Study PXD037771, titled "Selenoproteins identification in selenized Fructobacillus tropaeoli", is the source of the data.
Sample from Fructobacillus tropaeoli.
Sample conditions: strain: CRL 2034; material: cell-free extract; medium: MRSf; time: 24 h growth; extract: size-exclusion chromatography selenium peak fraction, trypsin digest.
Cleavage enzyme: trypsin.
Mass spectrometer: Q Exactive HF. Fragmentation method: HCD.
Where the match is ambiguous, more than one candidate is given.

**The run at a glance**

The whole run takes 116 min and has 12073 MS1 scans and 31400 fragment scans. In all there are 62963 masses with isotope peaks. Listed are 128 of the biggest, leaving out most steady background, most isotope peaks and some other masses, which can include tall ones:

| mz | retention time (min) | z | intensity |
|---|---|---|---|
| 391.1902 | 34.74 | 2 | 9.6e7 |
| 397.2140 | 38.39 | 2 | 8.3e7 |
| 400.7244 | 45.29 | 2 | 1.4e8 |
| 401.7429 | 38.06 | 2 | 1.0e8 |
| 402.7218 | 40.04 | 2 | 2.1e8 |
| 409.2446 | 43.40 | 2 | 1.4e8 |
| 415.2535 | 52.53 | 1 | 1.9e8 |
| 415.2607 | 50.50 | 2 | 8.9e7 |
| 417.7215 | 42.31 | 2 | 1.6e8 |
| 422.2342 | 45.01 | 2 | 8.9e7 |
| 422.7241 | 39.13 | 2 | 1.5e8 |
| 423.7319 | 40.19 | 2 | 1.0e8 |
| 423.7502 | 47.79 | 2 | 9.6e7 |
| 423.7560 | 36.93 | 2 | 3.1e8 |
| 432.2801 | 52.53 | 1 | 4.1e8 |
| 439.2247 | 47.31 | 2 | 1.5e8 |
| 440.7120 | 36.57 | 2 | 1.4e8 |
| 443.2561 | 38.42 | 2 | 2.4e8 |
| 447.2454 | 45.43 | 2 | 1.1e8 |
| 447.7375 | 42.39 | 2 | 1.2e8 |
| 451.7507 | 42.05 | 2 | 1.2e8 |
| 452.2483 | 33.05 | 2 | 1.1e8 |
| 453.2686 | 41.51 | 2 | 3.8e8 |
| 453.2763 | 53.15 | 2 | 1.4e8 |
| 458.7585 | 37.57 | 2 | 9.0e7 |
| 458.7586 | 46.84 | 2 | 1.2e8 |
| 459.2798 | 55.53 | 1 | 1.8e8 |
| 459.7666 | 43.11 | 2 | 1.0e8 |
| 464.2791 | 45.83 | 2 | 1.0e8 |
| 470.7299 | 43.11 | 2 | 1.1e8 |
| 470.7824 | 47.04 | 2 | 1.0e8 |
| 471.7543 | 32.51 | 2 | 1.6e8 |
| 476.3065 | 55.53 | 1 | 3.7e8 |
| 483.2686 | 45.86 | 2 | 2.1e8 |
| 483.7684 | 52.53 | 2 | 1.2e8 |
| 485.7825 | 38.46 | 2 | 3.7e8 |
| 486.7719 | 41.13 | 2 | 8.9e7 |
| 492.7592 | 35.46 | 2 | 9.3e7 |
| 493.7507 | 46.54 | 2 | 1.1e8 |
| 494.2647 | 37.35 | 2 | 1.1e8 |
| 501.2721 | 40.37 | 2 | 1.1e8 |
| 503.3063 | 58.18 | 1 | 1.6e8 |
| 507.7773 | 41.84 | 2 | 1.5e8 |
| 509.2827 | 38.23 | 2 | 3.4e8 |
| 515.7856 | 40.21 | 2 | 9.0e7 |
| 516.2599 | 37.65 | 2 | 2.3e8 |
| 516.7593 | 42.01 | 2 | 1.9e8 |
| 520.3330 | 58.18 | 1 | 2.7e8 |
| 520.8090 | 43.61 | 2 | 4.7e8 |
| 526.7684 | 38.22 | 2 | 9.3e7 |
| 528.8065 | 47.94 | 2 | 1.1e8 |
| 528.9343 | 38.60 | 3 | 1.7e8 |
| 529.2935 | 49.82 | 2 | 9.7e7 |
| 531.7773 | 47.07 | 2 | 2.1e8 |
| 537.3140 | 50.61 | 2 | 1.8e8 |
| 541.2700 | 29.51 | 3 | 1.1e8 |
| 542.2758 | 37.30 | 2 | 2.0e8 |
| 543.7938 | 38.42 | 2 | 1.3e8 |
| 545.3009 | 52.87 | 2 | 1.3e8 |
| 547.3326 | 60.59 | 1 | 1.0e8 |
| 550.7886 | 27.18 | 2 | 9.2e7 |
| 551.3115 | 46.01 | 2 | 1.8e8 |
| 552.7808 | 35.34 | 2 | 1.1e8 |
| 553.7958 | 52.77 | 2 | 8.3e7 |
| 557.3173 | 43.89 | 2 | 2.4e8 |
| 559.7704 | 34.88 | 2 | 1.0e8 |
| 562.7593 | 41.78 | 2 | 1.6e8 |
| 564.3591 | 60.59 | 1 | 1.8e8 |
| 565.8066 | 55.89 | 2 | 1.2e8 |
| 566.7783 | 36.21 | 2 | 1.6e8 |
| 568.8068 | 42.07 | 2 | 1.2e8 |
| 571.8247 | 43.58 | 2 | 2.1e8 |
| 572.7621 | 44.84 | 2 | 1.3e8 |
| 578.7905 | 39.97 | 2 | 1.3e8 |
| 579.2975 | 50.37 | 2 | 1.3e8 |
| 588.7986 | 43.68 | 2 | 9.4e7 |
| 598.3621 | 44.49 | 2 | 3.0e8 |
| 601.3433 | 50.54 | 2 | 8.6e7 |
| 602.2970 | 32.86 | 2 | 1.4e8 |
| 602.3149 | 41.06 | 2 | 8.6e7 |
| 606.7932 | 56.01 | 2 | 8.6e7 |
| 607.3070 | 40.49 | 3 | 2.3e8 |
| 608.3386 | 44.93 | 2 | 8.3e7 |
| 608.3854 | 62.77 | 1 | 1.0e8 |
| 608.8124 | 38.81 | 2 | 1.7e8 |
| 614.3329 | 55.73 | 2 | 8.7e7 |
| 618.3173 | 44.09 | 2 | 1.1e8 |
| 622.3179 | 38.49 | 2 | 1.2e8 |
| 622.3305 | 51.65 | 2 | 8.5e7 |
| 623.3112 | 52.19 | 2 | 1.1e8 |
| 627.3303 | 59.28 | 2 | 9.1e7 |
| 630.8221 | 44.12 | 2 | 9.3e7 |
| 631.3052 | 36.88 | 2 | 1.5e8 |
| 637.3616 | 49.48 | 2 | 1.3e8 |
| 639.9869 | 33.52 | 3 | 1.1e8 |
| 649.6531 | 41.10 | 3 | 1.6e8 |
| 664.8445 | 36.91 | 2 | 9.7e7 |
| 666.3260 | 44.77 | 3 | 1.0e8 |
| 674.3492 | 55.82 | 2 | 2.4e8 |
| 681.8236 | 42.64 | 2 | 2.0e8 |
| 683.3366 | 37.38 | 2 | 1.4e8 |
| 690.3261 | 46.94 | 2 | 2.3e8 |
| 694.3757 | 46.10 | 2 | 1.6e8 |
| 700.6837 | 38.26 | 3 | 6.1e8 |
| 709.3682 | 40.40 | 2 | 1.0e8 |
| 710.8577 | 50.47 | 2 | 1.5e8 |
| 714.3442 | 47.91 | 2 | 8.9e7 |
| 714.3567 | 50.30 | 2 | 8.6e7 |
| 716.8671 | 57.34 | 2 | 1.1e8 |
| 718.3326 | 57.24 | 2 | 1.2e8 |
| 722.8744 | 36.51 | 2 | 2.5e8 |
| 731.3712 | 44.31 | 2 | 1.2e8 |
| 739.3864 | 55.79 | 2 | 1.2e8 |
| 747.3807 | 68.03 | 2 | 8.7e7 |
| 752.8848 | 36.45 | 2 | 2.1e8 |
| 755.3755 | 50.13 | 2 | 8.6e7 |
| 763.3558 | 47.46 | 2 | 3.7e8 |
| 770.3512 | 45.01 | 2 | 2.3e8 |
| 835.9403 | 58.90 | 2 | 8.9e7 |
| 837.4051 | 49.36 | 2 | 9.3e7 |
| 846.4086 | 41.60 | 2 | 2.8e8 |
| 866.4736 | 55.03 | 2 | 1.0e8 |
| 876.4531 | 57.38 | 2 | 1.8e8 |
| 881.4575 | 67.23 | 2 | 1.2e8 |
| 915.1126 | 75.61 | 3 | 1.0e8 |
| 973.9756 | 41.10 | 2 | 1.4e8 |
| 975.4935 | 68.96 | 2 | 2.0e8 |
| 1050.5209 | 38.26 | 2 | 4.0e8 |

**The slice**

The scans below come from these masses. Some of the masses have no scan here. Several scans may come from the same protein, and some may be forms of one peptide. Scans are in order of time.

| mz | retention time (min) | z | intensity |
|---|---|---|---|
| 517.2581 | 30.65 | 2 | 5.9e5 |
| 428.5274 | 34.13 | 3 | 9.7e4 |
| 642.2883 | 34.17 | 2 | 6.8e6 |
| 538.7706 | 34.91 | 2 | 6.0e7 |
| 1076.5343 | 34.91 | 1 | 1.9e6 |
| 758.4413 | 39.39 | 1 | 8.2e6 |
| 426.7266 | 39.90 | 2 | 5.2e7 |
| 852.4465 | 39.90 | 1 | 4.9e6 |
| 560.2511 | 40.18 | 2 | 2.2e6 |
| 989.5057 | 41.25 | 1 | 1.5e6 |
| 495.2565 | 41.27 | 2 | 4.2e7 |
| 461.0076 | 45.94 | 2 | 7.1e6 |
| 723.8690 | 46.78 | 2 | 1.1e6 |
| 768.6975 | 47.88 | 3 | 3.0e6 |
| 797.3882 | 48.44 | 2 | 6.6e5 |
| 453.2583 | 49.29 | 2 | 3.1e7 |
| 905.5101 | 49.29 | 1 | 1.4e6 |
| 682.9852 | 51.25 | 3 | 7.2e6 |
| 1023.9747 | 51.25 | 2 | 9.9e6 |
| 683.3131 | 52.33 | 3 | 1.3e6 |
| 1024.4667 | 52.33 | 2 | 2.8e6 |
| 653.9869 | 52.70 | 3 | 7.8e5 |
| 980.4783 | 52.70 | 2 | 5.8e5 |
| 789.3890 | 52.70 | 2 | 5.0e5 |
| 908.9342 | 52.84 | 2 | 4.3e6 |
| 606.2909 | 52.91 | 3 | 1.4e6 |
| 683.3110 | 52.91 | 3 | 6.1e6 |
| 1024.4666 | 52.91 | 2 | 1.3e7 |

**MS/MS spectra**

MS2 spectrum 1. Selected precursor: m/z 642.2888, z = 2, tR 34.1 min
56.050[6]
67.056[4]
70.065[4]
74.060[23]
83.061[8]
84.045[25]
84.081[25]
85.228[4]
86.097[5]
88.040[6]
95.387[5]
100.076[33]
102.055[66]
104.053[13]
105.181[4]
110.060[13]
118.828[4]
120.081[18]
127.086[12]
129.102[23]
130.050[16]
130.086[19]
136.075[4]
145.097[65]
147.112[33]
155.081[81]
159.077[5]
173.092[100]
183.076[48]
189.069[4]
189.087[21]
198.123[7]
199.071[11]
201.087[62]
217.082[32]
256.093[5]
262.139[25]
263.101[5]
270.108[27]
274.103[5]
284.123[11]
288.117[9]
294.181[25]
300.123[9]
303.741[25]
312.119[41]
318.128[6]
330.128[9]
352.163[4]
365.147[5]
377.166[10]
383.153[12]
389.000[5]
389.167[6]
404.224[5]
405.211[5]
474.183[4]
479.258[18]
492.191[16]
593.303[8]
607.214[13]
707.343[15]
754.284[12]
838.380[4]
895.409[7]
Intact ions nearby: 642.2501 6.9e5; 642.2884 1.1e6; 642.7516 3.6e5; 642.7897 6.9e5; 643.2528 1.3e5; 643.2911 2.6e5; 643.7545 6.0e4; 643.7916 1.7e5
Putative peptide: ATDTGMNNGQFK
How sure: 0.99
Next best: none
From: Periplasmic component (OppA) (R53137_KAKDMLNK_01432, A0ABM9N0L3)
Assignments: y1 (147.112), y2 (294.181), y4 (479.258), y5 (593.303), y6 (707.343), y7 (838.380), y8 (895.409), b2 (173.092), b3 (288.117), b4 (389.167), y1-H2O (129.102), y1-NH3 (130.086), y3-NH3 (405.211), b2-H2O (155.081), b3-H2O (270.108), a2 (145.097), internal DTG-H2O (256.093), internal DTG (274.103), internal TDT (318.128), immonium T (74.060), immonium Q-NH3 (84.045), immonium K-NH3 (84.081), immonium D (88.040), immonium M (104.053), immonium F (120.081)

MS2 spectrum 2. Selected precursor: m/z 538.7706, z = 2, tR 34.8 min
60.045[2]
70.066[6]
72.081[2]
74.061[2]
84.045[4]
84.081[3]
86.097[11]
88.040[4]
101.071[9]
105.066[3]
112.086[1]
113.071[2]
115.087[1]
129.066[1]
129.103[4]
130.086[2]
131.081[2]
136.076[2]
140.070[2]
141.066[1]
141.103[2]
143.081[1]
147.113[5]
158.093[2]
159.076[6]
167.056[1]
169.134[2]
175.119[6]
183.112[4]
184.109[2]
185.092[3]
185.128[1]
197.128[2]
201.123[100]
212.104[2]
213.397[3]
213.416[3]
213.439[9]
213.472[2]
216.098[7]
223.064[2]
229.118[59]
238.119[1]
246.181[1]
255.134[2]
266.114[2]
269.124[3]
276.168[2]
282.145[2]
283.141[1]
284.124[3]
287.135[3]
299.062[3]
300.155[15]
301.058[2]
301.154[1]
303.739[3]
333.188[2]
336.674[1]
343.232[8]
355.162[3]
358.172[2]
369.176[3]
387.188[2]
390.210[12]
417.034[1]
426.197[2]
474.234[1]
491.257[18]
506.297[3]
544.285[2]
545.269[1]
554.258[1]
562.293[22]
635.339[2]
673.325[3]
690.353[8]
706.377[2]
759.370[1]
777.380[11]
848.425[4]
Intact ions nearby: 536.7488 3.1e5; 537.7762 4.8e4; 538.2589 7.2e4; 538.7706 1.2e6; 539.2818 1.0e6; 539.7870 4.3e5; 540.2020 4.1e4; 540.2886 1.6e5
Putative peptide: DLASQATGGTR
How sure: 0.99
Next best: none
From: Periplasmic component (OppA) (R53137_KAKDMLNK_01432, A0ABM9N0L3)
Assignments: y1 (175.119), y2 (276.168), y3 (333.188), y4 (390.210), y5 (491.257), y6 (562.293), y7 (690.353), y8 (777.380), y9 (848.425), b2 (229.118), b3 (300.155), b4 (387.188), y1-NH3 (158.093), y5-NH3 (474.234), y6-H2O (544.285), y6-NH3 (545.269), y7-NH3 (673.325), y7-H2O(2+) (336.674), y8-H2O (759.370), b3-H2O (282.145), b4-H2O (369.176), a1 (88.040), a2 (201.123), internal AS-CO (131.081), internal AS-H2O (141.066), internal AS (159.076), internal LA (185.128), internal SQ (216.098), internal ASQ-H2O (269.124), internal ASQ (287.135), internal ASQA (358.172), immonium S (60.045), immonium T (74.061), immonium Q-NH3 (84.045), immonium L/I (86.097), immonium Q (101.071), immonium R-NH3 (112.086)

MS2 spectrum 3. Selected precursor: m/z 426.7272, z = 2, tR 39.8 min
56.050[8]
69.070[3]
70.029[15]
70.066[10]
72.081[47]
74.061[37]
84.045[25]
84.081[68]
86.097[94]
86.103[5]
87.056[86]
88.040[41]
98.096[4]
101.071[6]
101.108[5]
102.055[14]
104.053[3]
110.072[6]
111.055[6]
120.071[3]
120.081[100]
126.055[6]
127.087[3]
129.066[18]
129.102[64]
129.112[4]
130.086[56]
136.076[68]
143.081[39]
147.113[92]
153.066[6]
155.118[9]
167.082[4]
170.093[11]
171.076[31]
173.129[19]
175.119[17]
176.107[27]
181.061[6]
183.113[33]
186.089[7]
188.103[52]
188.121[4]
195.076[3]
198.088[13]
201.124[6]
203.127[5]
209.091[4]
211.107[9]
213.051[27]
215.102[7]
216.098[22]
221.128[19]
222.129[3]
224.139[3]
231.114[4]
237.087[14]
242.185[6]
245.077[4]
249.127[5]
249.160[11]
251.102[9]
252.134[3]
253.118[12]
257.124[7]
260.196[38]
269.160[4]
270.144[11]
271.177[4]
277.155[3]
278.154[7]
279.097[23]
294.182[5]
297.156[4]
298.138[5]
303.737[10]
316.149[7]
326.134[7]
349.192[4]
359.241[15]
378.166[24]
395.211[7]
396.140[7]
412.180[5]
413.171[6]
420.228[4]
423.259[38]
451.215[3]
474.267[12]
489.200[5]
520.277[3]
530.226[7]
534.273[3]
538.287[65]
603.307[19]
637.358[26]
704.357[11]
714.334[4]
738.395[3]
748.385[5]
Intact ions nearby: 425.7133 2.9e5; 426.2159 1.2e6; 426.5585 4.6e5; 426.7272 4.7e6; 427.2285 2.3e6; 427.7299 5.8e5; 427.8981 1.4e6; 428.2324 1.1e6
Putative peptide: NTVDYLK
How sure: 0.99
Next best: none
From: Periplasmic component (OppA) (R53137_KAKDMLNK_01432, A0ABM9N0L3)
Assignments: y1 (147.113), y2 (260.196), y3 (423.259), y4 (538.287), y5 (637.358), y6 (738.395), b2 (216.098), y1-H2O (129.102), y1-NH3 (130.086), y2-H2O (242.185), y4-H2O (520.277), b2-H2O (198.088), b3-H2O (297.156), b3-NH3 (298.138), b4-H2O (412.180), b4-NH3 (413.171), a1 (87.056), a2 (188.103), internal TV-CO (173.129), internal TV-H2O (183.113), internal TV (201.124), internal VD (215.102), internal YL-CO (249.160), internal DY-CO (251.102), internal YL (277.155), internal DY (279.097), internal TVD (316.149), internal VDY (378.166), immonium V (72.081), immonium T (74.061), immonium K-NH3 (84.081), immonium L/I (86.097), immonium D (88.040), immonium K (101.108), immonium Y (136.076)

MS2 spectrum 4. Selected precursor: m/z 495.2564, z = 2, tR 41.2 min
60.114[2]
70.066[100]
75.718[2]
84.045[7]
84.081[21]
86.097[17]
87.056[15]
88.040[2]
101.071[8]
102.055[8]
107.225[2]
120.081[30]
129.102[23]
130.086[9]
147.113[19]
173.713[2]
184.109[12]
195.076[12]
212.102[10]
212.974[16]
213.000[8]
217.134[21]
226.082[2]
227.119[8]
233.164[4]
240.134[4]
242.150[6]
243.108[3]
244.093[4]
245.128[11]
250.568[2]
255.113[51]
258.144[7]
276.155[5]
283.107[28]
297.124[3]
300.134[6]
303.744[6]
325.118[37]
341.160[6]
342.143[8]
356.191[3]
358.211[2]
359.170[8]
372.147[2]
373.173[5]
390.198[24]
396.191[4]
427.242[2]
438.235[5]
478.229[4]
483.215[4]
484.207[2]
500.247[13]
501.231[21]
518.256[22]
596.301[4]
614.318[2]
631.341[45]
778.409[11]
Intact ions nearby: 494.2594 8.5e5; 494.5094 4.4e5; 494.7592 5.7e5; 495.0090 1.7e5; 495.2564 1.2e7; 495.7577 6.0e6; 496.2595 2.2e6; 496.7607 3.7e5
Putative peptide: NPFLQNEK
How sure: 0.99
Next best: none
From: Periplasmic component (OppA) (R53137_KAKDMLNK_01432, A0ABM9N0L3)
Assignments: y1 (147.113), y2 (276.155), y3 (390.198), y4 (518.256), y5 (631.341), y6 (778.409), y7(2+) (438.235), b2 (212.102), b3 (359.170), y1-H2O (129.102), y1-NH3 (130.086), y2-H2O (258.144), y3-NH3 (373.173), y4-H2O (500.247), y4-NH3 (501.231), y5-NH3 (614.318), b2-NH3 (195.076), b3-H2O (341.160), b3-NH3 (342.143), a1 (87.056), a2 (184.109), internal PF-CO (217.134), internal NE-H2O (226.082), internal LQ (242.150), internal QN (243.108), internal NE (244.093), internal PF (245.128), internal LQN (356.191), internal PFL (358.211), immonium P (70.066), immonium E-H2O (84.045), immonium K-NH3 (84.081), immonium L/I (86.097), immonium Q (101.071), immonium E (102.055), immonium F (120.081)

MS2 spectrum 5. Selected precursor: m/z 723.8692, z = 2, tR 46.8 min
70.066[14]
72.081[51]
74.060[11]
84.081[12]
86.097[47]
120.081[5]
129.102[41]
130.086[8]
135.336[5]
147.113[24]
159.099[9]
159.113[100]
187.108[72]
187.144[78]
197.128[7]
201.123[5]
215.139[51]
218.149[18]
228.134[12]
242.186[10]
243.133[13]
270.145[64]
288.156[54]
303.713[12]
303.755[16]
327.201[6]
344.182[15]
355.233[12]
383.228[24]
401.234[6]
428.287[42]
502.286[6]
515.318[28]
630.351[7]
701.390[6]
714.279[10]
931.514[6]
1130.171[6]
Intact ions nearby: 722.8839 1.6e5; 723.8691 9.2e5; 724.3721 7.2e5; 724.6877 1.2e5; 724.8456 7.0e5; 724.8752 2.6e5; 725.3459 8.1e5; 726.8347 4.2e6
Putative peptide: SVTLETDADSPIAK
How sure: 0.99
Next best: none
From: Periplasmic component (OppA) (R53137_KAKDMLNK_01432, A0ABM9N0L3)
Assignments: y1 (147.113), y2 (218.149), y4 (428.287), y5 (515.318), y6 (630.351), b2 (187.108), b3 (288.156), y1-H2O (129.102), y1-NH3 (130.086), y2-NH3 (201.123), b3-H2O (270.145), b4-H2O (383.228), a2 (159.113), internal TL-CO (187.144), internal TL-H2O (197.128), internal TL (215.139), internal LE (243.133), internal TLE (344.182), immonium P (70.066), immonium V (72.081), immonium T (74.060), immonium K-NH3 (84.081), immonium L/I (86.097)

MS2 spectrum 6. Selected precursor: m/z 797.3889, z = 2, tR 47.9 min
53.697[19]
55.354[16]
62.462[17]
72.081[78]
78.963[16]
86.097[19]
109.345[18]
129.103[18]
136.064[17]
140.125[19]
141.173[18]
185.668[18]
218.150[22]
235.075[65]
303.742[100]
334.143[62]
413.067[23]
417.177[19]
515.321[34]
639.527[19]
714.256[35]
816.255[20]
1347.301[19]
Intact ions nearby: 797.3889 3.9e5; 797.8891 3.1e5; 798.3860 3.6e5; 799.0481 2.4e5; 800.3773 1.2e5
Against scan 5, the neutral mass is about 147.04 Da heavier. The peaks in common include scan 5's y2 and y5. Shifted by that mass: that scan's b2 to 334.143 (b3 here).
Putative peptide: M[Oxidation]SVTLETDADSPIAK
How sure: 0.90
Next best: none
From: Periplasmic component (OppA) (R53137_KAKDMLNK_01432, A0ABM9N0L3)
Assignments: y2 (218.150), y5 (515.321), b2 (235.075), b3 (334.143), y1-H2O (129.103), b4-H2O (417.177), immonium V (72.081), immonium L/I (86.097)

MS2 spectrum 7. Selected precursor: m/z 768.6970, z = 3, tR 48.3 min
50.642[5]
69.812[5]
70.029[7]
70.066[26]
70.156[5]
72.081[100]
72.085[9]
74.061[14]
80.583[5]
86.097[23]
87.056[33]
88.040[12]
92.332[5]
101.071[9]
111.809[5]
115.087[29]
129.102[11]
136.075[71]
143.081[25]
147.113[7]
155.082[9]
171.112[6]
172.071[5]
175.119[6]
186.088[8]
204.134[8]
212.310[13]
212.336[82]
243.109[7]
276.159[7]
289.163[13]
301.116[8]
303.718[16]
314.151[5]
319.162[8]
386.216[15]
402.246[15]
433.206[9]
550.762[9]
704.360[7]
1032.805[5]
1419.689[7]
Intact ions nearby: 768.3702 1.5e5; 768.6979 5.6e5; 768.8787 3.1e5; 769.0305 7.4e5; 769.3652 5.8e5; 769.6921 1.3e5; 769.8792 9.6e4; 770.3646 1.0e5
Putative peptide: AANGQDLSNYVAPGYTYDKEK
How sure: 0.90
Next best: none
From: Periplasmic component (OppA) (R53137_KAKDMLNK_01432, A0ABM9N0L3)
Assignments: y1 (147.113), y1(2+) (74.061), y2 (276.159), y9(2+) (550.762), b2 (143.081), b4 (314.151), y1-H2O (129.102), a2 (115.087), internal PG (155.082), internal VA (171.112), internal NG (172.071), internal AN (186.088), internal ANG (243.109), internal GQD (301.116), immonium P (70.066), immonium V (72.081), immonium L/I (86.097), immonium N (87.056), immonium D (88.040), immonium Q (101.071), immonium Y (136.075)

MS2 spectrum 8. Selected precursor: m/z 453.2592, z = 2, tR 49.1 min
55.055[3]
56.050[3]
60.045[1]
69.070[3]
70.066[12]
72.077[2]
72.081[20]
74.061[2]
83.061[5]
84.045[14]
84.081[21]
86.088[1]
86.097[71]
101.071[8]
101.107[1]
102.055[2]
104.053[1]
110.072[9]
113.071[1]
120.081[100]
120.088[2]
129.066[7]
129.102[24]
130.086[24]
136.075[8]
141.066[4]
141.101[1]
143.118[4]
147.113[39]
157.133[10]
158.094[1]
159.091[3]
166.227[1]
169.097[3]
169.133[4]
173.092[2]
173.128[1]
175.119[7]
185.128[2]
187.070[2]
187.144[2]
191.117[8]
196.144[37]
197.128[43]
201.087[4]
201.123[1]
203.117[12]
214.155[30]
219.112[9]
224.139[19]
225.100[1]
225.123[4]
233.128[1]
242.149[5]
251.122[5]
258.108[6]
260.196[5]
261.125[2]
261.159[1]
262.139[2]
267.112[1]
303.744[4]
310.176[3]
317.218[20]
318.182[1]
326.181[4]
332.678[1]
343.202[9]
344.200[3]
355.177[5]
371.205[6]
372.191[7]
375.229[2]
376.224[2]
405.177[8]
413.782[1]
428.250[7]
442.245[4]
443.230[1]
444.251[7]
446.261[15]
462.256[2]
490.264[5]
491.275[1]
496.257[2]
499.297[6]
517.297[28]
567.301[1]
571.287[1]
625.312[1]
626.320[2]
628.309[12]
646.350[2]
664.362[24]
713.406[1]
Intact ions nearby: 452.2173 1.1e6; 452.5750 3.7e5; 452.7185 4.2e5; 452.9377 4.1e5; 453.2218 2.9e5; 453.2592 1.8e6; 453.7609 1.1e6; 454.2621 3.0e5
Putative peptide: QLFAEGIK
How sure: 0.99
Next best: none
From: Periplasmic component (OppA) (R53137_KAKDMLNK_01432, A0ABM9N0L3)
Assignments: y1 (147.113), y2 (260.196), y3 (317.218), y4 (446.261), y5 (517.297), y6 (664.362), b2 (242.149), y1-H2O (129.102), y1-NH3 (130.086), y4-H2O (428.250), y6-H2O (646.350), b2-H2O (224.139), b2-NH3 (225.123), b3-H2O (371.205), b3-NH3 (372.191), b4-H2O (442.245), b4-NH3 (443.230), b5-H2O (571.287), b6-H2O (628.309), a1 (101.071), a2 (214.155), parent-H2O(2+) (444.251), internal AE-CO (173.092), internal EG (187.070), internal FA-CO (191.117), internal AE (201.087), internal FA (219.112), internal AEG (258.108), internal LF (261.159), internal FAEG (405.177), immonium E-H2O (84.045), immonium K-NH3 (84.081), immonium L/I (86.097), immonium K (101.107), immonium E (102.055), immonium F (120.081)

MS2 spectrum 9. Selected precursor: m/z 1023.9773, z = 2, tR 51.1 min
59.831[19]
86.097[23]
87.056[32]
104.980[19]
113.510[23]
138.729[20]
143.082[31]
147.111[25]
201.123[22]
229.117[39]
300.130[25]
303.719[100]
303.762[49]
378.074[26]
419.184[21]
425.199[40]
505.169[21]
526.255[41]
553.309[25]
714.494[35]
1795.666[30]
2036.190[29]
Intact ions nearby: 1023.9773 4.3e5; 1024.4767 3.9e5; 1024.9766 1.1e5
Putative peptide: AANGQDLSNYVAPGYTYDK
How sure: 0.60
Next best: none
From: Periplasmic component (OppA) (R53137_KAKDMLNK_01432, A0ABM9N0L3), if the peptide is right
Assignments: y1 (147.111), y3 (425.199), y4 (526.255), b2 (143.082), internal NGQ (300.130), immonium L/I (86.097), immonium N (87.056)

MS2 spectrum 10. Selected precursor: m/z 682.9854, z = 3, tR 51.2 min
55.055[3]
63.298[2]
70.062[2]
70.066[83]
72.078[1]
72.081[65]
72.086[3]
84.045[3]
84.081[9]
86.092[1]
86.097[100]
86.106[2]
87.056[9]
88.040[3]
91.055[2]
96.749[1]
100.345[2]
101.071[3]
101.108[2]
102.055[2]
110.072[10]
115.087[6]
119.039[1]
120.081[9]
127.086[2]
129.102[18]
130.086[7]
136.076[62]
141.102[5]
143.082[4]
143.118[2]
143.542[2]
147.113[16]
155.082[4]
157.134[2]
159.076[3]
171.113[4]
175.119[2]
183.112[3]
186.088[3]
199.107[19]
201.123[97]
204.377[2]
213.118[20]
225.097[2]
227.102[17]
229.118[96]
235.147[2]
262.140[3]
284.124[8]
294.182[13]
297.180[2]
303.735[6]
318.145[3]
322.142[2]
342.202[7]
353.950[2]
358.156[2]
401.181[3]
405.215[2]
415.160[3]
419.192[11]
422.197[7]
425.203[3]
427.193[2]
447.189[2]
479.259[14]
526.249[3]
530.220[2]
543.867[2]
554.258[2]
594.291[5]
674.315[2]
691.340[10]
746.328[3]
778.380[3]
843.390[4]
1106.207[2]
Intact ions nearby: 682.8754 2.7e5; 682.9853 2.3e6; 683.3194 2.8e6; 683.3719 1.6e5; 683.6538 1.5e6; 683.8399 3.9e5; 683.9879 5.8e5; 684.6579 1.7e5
Relative to scan 7, this peptide measures about 257.13 Da lighter. Shared peaks include scan 7's b2 and y1. Moved by the same mass, divided by the ion's charge: that scan's y9(2+) to 422.197 (y7(2+) here).
Putative peptide: AANGQDLSNYVAPGYTYDK
How sure: 0.90
Next best: none
From: Periplasmic component (OppA) (R53137_KAKDMLNK_01432, A0ABM9N0L3)
Assignments: y1 (147.113), y2 (262.140), y3 (425.203), y4 (526.249), y6 (746.328), y7 (843.390), y7(2+) (422.197), b2 (143.082), y1-H2O (129.102), y1-NH3 (130.086), a2 (115.087), internal PG-CO (127.086), internal VA-CO (143.118), internal PG (155.082), internal VA (171.113), internal LS-H2O (183.112), internal AN (186.088), internal LS (201.123), internal DL (229.118), internal PGY (318.145), internal GYT (322.142), internal NGQD (415.160), internal PGYT (419.192), immonium P (70.066), immonium V (72.081), immonium Q-NH3 (84.045), immonium K-NH3 (84.081), immonium L/I (86.097), immonium N (87.056), immonium D (88.040), immonium Q (101.071), immonium K (101.108), immonium Y (136.076)

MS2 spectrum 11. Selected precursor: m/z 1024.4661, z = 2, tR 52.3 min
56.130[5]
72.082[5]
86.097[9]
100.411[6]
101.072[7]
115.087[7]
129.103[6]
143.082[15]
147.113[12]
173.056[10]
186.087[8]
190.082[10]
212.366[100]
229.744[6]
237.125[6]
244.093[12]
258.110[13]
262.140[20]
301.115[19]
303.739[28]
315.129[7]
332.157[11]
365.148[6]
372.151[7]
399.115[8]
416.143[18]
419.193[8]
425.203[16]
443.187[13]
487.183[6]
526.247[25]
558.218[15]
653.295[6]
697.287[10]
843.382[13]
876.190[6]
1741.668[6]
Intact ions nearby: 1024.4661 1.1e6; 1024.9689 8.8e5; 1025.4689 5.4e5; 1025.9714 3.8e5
Compared with scan 10, the neutral mass is about 0.98 Da heavier. Shared peaks include that scan's b2, y1, y2, y3, y4 and y7.
Putative peptide: AAN[Deamidated]GQDLSNYVAPGYTYDK
How sure: 0.98
Next best: none
From: Periplasmic component (OppA) (R53137_KAKDMLNK_01432, A0ABM9N0L3)
Assignments: y1 (147.113), y2 (262.140), y3 (425.203), y4 (526.247), y7 (843.382), b2 (143.082), b3 (258.110), b4 (315.129), b5 (443.187), b6 (558.218), y1-H2O (129.103), b7-H2O (653.295), a2 (115.087), internal AN[Deamidated]G (244.093), internal N[Deamidated]GQ (301.115), internal SNY (365.148), internal AN[Deamidated]GQ (372.151), internal N[Deamidated]GQD (416.143), internal PGYT (419.193), internal PGYTYD (697.287), immonium V (72.082), immonium L/I (86.097), immonium Q (101.072)

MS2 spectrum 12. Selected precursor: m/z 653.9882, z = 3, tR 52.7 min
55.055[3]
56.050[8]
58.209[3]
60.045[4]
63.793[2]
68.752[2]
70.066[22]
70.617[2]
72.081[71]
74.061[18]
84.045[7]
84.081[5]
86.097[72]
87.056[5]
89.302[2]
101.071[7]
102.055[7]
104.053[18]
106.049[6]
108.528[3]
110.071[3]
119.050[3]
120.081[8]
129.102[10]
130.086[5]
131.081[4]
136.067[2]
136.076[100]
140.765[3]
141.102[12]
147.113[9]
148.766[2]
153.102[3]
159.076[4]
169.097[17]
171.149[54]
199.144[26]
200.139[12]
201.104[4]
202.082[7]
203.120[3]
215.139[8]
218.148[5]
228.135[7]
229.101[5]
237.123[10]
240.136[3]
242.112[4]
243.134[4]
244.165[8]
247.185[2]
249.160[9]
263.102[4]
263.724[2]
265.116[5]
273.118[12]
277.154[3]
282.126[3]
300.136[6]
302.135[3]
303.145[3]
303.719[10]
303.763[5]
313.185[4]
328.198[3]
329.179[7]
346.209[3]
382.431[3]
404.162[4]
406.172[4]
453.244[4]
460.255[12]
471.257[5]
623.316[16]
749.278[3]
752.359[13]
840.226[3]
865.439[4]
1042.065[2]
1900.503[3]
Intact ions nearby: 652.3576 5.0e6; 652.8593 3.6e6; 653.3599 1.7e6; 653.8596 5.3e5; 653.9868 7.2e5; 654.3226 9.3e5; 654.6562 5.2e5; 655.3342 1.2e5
Putative peptide: VVNSAMASATYLEYNQAK
How sure: 0.99
Next best: none
From: Periplasmic component (OppA) (R53137_KAKDMLNK_01432, A0ABM9N0L3)
Assignments: y1 (147.113), y1(2+) (74.061), y2 (218.148), y3 (346.209), y4 (460.255), y5 (623.316), y6 (752.359), y7 (865.439), b2 (199.144), b3 (313.185), b5 (471.257), y1-H2O (129.102), y1-NH3 (130.086), y2-H2O (200.139), y3-H2O (328.198), y3-NH3 (329.179), b5-H2O (453.244), a2 (171.149), internal SA-CO (131.081), internal SA (159.076), internal NS (202.082), internal LE-CO (215.139), internal TY-CO (237.123), internal LE (243.134), internal YL-CO (249.160), internal TY (265.116), internal NSA (273.118), internal YL (277.154), internal NSAM (404.162), internal YNQ (406.172), immonium S (60.045), immonium V (72.081), immonium E-H2O (84.045), immonium K-NH3 (84.081), immonium L/I (86.097), immonium N (87.056), immonium Q (101.071), immonium E (102.055), immonium M (104.053), immonium Y (136.076)

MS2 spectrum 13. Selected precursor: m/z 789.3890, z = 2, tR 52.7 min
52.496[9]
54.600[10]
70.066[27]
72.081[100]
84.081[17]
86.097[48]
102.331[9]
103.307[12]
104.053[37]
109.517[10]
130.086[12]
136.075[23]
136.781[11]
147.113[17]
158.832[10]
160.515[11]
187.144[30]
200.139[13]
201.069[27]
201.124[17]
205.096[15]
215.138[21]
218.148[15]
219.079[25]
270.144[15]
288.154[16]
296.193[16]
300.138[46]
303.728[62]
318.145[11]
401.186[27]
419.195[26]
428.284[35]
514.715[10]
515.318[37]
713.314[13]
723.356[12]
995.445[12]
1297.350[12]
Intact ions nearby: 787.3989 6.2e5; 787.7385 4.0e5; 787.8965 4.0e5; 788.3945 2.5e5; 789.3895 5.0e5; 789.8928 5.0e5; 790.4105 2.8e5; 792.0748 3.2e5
Relative to scan 6, the neutral mass is about 16.00 Da lighter. The peaks in common include that scan's y2 and y5. Moved by the same mass: scan 6's b2 to 219.079, b3 to 318.145.
Putative peptide: MSVTLETDADSPIAK
How sure: 0.99
Next best: none
From: Periplasmic component (OppA) (R53137_KAKDMLNK_01432, A0ABM9N0L3)
Assignments: y1 (147.113), y2 (218.148), y4 (428.284), y5 (515.318), b2 (219.079), b3 (318.145), b4 (419.195), y1-NH3 (130.086), y2-H2O (200.139), y2-NH3 (201.124), b2-H2O (201.069), b3-H2O (300.138), b4-H2O (401.186), internal TL-CO (187.144), internal TL (215.138), internal SVT-H2O (270.144), internal SVT (288.154), immonium P (70.066), immonium V (72.081), immonium K-NH3 (84.081), immonium L/I (86.097), immonium M (104.053)

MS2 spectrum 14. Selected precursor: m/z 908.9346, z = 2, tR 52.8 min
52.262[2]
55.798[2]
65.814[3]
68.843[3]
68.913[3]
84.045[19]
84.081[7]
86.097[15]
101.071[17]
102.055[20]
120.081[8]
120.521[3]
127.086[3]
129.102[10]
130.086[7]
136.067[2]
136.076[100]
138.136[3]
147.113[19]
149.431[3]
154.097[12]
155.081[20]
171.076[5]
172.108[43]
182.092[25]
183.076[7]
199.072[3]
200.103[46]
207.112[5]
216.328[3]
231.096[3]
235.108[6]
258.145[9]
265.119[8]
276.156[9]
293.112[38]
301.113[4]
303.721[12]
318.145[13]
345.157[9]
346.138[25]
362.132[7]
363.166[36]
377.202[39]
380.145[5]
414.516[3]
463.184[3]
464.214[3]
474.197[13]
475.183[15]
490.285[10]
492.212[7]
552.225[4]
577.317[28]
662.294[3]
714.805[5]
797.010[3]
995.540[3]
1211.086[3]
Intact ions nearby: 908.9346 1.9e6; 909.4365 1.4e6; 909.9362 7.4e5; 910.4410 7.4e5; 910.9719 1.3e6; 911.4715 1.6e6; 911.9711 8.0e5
Putative peptide: QAYESTFGDQISITEK
How sure: 0.99
Next best: none
From: Periplasmic component (OppA) (R53137_KAKDMLNK_01432, A0ABM9N0L3)
Assignments: y1 (147.113), y2 (276.156), y3 (377.202), y4 (490.285), y5 (577.317), b2 (200.103), b3 (363.166), b4 (492.212), y1-H2O (129.102), y1-NH3 (130.086), y2-H2O (258.145), b2-H2O (182.092), b2-NH3 (183.076), b3-H2O (345.157), b3-NH3 (346.138), b4-H2O (474.197), b4-NH3 (475.183), a1 (101.071), a2 (172.108), a4 (464.214), internal AY-CO (207.112), internal TE (231.096), internal AY (235.108), internal YE-CO (265.119), internal YE (293.112), internal GDQ (301.113), internal YES-H2O (362.132), internal YES (380.145), immonium E-H2O (84.045), immonium K-NH3 (84.081), immonium L/I (86.097), immonium E (102.055), immonium F (120.081), immonium Y (136.076)

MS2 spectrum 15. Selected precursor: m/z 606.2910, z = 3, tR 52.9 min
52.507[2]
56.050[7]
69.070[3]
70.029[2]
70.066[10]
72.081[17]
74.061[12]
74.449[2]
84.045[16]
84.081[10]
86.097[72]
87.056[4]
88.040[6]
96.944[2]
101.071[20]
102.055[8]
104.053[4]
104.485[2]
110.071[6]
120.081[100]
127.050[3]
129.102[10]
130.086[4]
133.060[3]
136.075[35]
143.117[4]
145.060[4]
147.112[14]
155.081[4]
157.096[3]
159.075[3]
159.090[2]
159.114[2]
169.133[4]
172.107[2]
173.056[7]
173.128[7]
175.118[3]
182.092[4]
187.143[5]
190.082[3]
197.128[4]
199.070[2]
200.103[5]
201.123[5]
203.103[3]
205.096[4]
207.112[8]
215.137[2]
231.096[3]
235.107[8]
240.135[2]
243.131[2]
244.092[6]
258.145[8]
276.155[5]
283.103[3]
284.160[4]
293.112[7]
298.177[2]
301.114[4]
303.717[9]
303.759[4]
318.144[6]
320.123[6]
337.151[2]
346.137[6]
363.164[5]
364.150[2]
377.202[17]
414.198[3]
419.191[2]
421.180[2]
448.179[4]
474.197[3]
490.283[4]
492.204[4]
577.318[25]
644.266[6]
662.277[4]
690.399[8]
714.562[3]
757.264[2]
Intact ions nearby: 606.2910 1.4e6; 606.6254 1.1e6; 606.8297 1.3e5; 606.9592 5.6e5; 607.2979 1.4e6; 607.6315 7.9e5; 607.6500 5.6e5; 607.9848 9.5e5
Same neutral mass as scan 14, at another charge and at about the same time. Shared peaks include scan 14's b2, b3, b4, y1, y2, y3, y4 and y5.
Putative peptide: QAYESTFGDQISITEK
How sure: 0.99
Next best: none
From: Periplasmic component (OppA) (R53137_KAKDMLNK_01432, A0ABM9N0L3)
Assignments: y1 (147.112), y1(2+) (74.061), y2 (276.155), y3 (377.202), y4 (490.283), y5 (577.318), y6 (690.399), b2 (200.103), b3 (363.164), b4 (492.204), y1-H2O (129.102), y1-NH3 (130.086), y2-H2O (258.145), b2-H2O (182.092), b3-NH3 (346.137), b4-H2O (474.197), b6-H2O (662.277), a1 (101.071), a2 (172.107), internal GD-CO (145.060), internal GD (173.056), internal IS-CO (173.128), internal IT-CO (187.143), internal IT-H2O (197.128), internal IS (201.123), internal TE-CO (203.103), internal FG (205.096), internal AY-CO (207.112), internal IT (215.137), internal TE (231.096), internal AY (235.107), internal DQ (244.092), internal YE (293.112), internal GDQ (301.114), internal FGD (320.123), internal AYE (364.150), internal GDQI (414.198), internal FGDQ (448.179), immonium E-H2O (84.045), immonium K-NH3 (84.081), immonium L/I (86.097), immonium D (88.040), immonium E (102.055), immonium F (120.081), immonium Y (136.075)

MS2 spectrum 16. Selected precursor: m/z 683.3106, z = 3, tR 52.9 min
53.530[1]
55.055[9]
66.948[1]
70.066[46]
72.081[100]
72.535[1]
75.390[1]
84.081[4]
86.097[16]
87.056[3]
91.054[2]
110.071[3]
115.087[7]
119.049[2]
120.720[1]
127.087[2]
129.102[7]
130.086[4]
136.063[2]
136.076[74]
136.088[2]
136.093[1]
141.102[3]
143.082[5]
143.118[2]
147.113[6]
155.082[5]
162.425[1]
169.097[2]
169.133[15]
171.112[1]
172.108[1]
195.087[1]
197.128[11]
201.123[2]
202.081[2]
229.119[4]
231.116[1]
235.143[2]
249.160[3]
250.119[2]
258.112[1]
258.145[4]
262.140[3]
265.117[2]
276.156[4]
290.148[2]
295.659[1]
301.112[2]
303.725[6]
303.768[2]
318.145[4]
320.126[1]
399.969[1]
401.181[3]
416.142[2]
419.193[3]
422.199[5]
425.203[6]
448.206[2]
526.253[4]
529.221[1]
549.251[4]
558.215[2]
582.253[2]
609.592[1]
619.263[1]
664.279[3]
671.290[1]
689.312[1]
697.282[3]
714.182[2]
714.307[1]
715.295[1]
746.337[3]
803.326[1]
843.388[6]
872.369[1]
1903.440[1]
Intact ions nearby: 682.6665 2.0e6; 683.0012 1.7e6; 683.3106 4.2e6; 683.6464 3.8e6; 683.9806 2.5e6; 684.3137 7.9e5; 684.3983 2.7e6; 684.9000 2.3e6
The same neutral mass as scan 11, at another charge. Recurring here: that scan's b2, b3, b6, y1, y2, y3, y4 and y7.
Putative peptide: AAN[Deamidated]GQDLSNYVAPGYTYDK
How sure: 0.98
Next best: none
From: Periplasmic component (OppA) (R53137_KAKDMLNK_01432, A0ABM9N0L3)
Assignments: y1 (147.113), y2 (262.140), y3 (425.203), y4 (526.253), y5 (689.312), y6 (746.337), y7 (843.388), y7(2+) (422.199), b2 (143.082), b3 (258.112), b6 (558.215), b7 (671.290), b9 (872.369), y1-H2O (129.102), y1-NH3 (130.086), a2 (115.087), internal PG-CO (127.087), internal AP-CO (141.102), internal VA-CO (143.118), internal PG (155.082), internal AP (169.097), internal VA (171.112), internal LS (201.123), internal SN (202.081), internal DL (229.119), internal YT (265.117), internal N[Deamidated]GQ (301.112), internal PGY (318.145), internal N[Deamidated]GQD (416.142), internal PGYT (419.193), internal PGYTY (582.253), internal PGYTYD (697.282), immonium P (70.066), immonium V (72.081), immonium K-NH3 (84.081), immonium L/I (86.097), immonium N (87.056), immonium Y (136.076)

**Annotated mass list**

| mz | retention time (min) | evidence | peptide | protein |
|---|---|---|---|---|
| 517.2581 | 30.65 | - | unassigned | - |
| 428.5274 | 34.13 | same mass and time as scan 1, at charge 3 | ATDTGMNNGQFK | Periplasmic component (OppA) (A0ABM9N0L3) |
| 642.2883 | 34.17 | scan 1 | ATDTGMNNGQFK | Periplasmic component (OppA) (A0ABM9N0L3) |
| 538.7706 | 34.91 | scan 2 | DLASQATGGTR | Periplasmic component (OppA) (A0ABM9N0L3) |
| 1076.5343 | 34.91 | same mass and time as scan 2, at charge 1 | DLASQATGGTR | Periplasmic component (OppA) (A0ABM9N0L3) |
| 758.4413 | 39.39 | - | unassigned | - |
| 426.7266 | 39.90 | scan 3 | NTVDYLK | Periplasmic component (OppA) (A0ABM9N0L3) |
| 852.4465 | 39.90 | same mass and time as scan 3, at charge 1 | NTVDYLK | Periplasmic component (OppA) (A0ABM9N0L3) |
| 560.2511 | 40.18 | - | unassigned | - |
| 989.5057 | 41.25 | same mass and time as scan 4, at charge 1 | NPFLQNEK | Periplasmic component (OppA) (A0ABM9N0L3) |
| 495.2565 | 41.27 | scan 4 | NPFLQNEK | Periplasmic component (OppA) (A0ABM9N0L3) |
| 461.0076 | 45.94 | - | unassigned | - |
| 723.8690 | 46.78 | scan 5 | SVTLETDADSPIAK | Periplasmic component (OppA) (A0ABM9N0L3) |
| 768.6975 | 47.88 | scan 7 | AANGQDLSNYVAPGYTYDKEK | Periplasmic component (OppA) (A0ABM9N0L3) |
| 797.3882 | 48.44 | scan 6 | M[Oxidation]SVTLETDADSPIAK | Periplasmic component (OppA) (A0ABM9N0L3) |
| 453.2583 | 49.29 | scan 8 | QLFAEGIK | Periplasmic component (OppA) (A0ABM9N0L3) |
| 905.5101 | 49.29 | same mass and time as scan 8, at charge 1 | QLFAEGIK | Periplasmic component (OppA) (A0ABM9N0L3) |
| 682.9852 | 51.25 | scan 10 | AANGQDLSNYVAPGYTYDK | Periplasmic component (OppA) (A0ABM9N0L3) |
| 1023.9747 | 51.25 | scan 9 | AANGQDLSNYVAPGYTYDK (uncertain) | Periplasmic component (OppA) (A0ABM9N0L3), if the peptide is right |
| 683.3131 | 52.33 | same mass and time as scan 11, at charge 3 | AAN[Deamidated]GQDLSNYVAPGYTYDK | Periplasmic component (OppA) (A0ABM9N0L3) |
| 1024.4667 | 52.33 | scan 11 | AAN[Deamidated]GQDLSNYVAPGYTYDK | Periplasmic component (OppA) (A0ABM9N0L3) |
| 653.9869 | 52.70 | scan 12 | VVNSAMASATYLEYNQAK | Periplasmic component (OppA) (A0ABM9N0L3) |
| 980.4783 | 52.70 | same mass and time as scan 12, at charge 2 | VVNSAMASATYLEYNQAK | Periplasmic component (OppA) (A0ABM9N0L3) |
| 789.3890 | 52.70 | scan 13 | MSVTLETDADSPIAK | Periplasmic component (OppA) (A0ABM9N0L3) |
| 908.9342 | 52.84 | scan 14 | QAYESTFGDQISITEK | Periplasmic component (OppA) (A0ABM9N0L3) |
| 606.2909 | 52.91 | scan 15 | QAYESTFGDQISITEK | Periplasmic component (OppA) (A0ABM9N0L3) |
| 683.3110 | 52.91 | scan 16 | AAN[Deamidated]GQDLSNYVAPGYTYDK | Periplasmic component (OppA) (A0ABM9N0L3) |
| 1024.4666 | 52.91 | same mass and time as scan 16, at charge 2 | AAN[Deamidated]GQDLSNYVAPGYTYDK | Periplasmic component (OppA) (A0ABM9N0L3) |

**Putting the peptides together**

- Scans 1, 2, 3, 4, 5, 6, 7, 8, 10, 11, 12, 13, 14, 15 and 16: 11 peptides of Periplasmic component (OppA) (R53137_KAKDMLNK_01432, A0ABM9N0L3). These scans cover residues 285-310, 323-333, 347-367, 370-377, 384-421 and 460-471 of its 546 residues. Scan 9 may belong here too.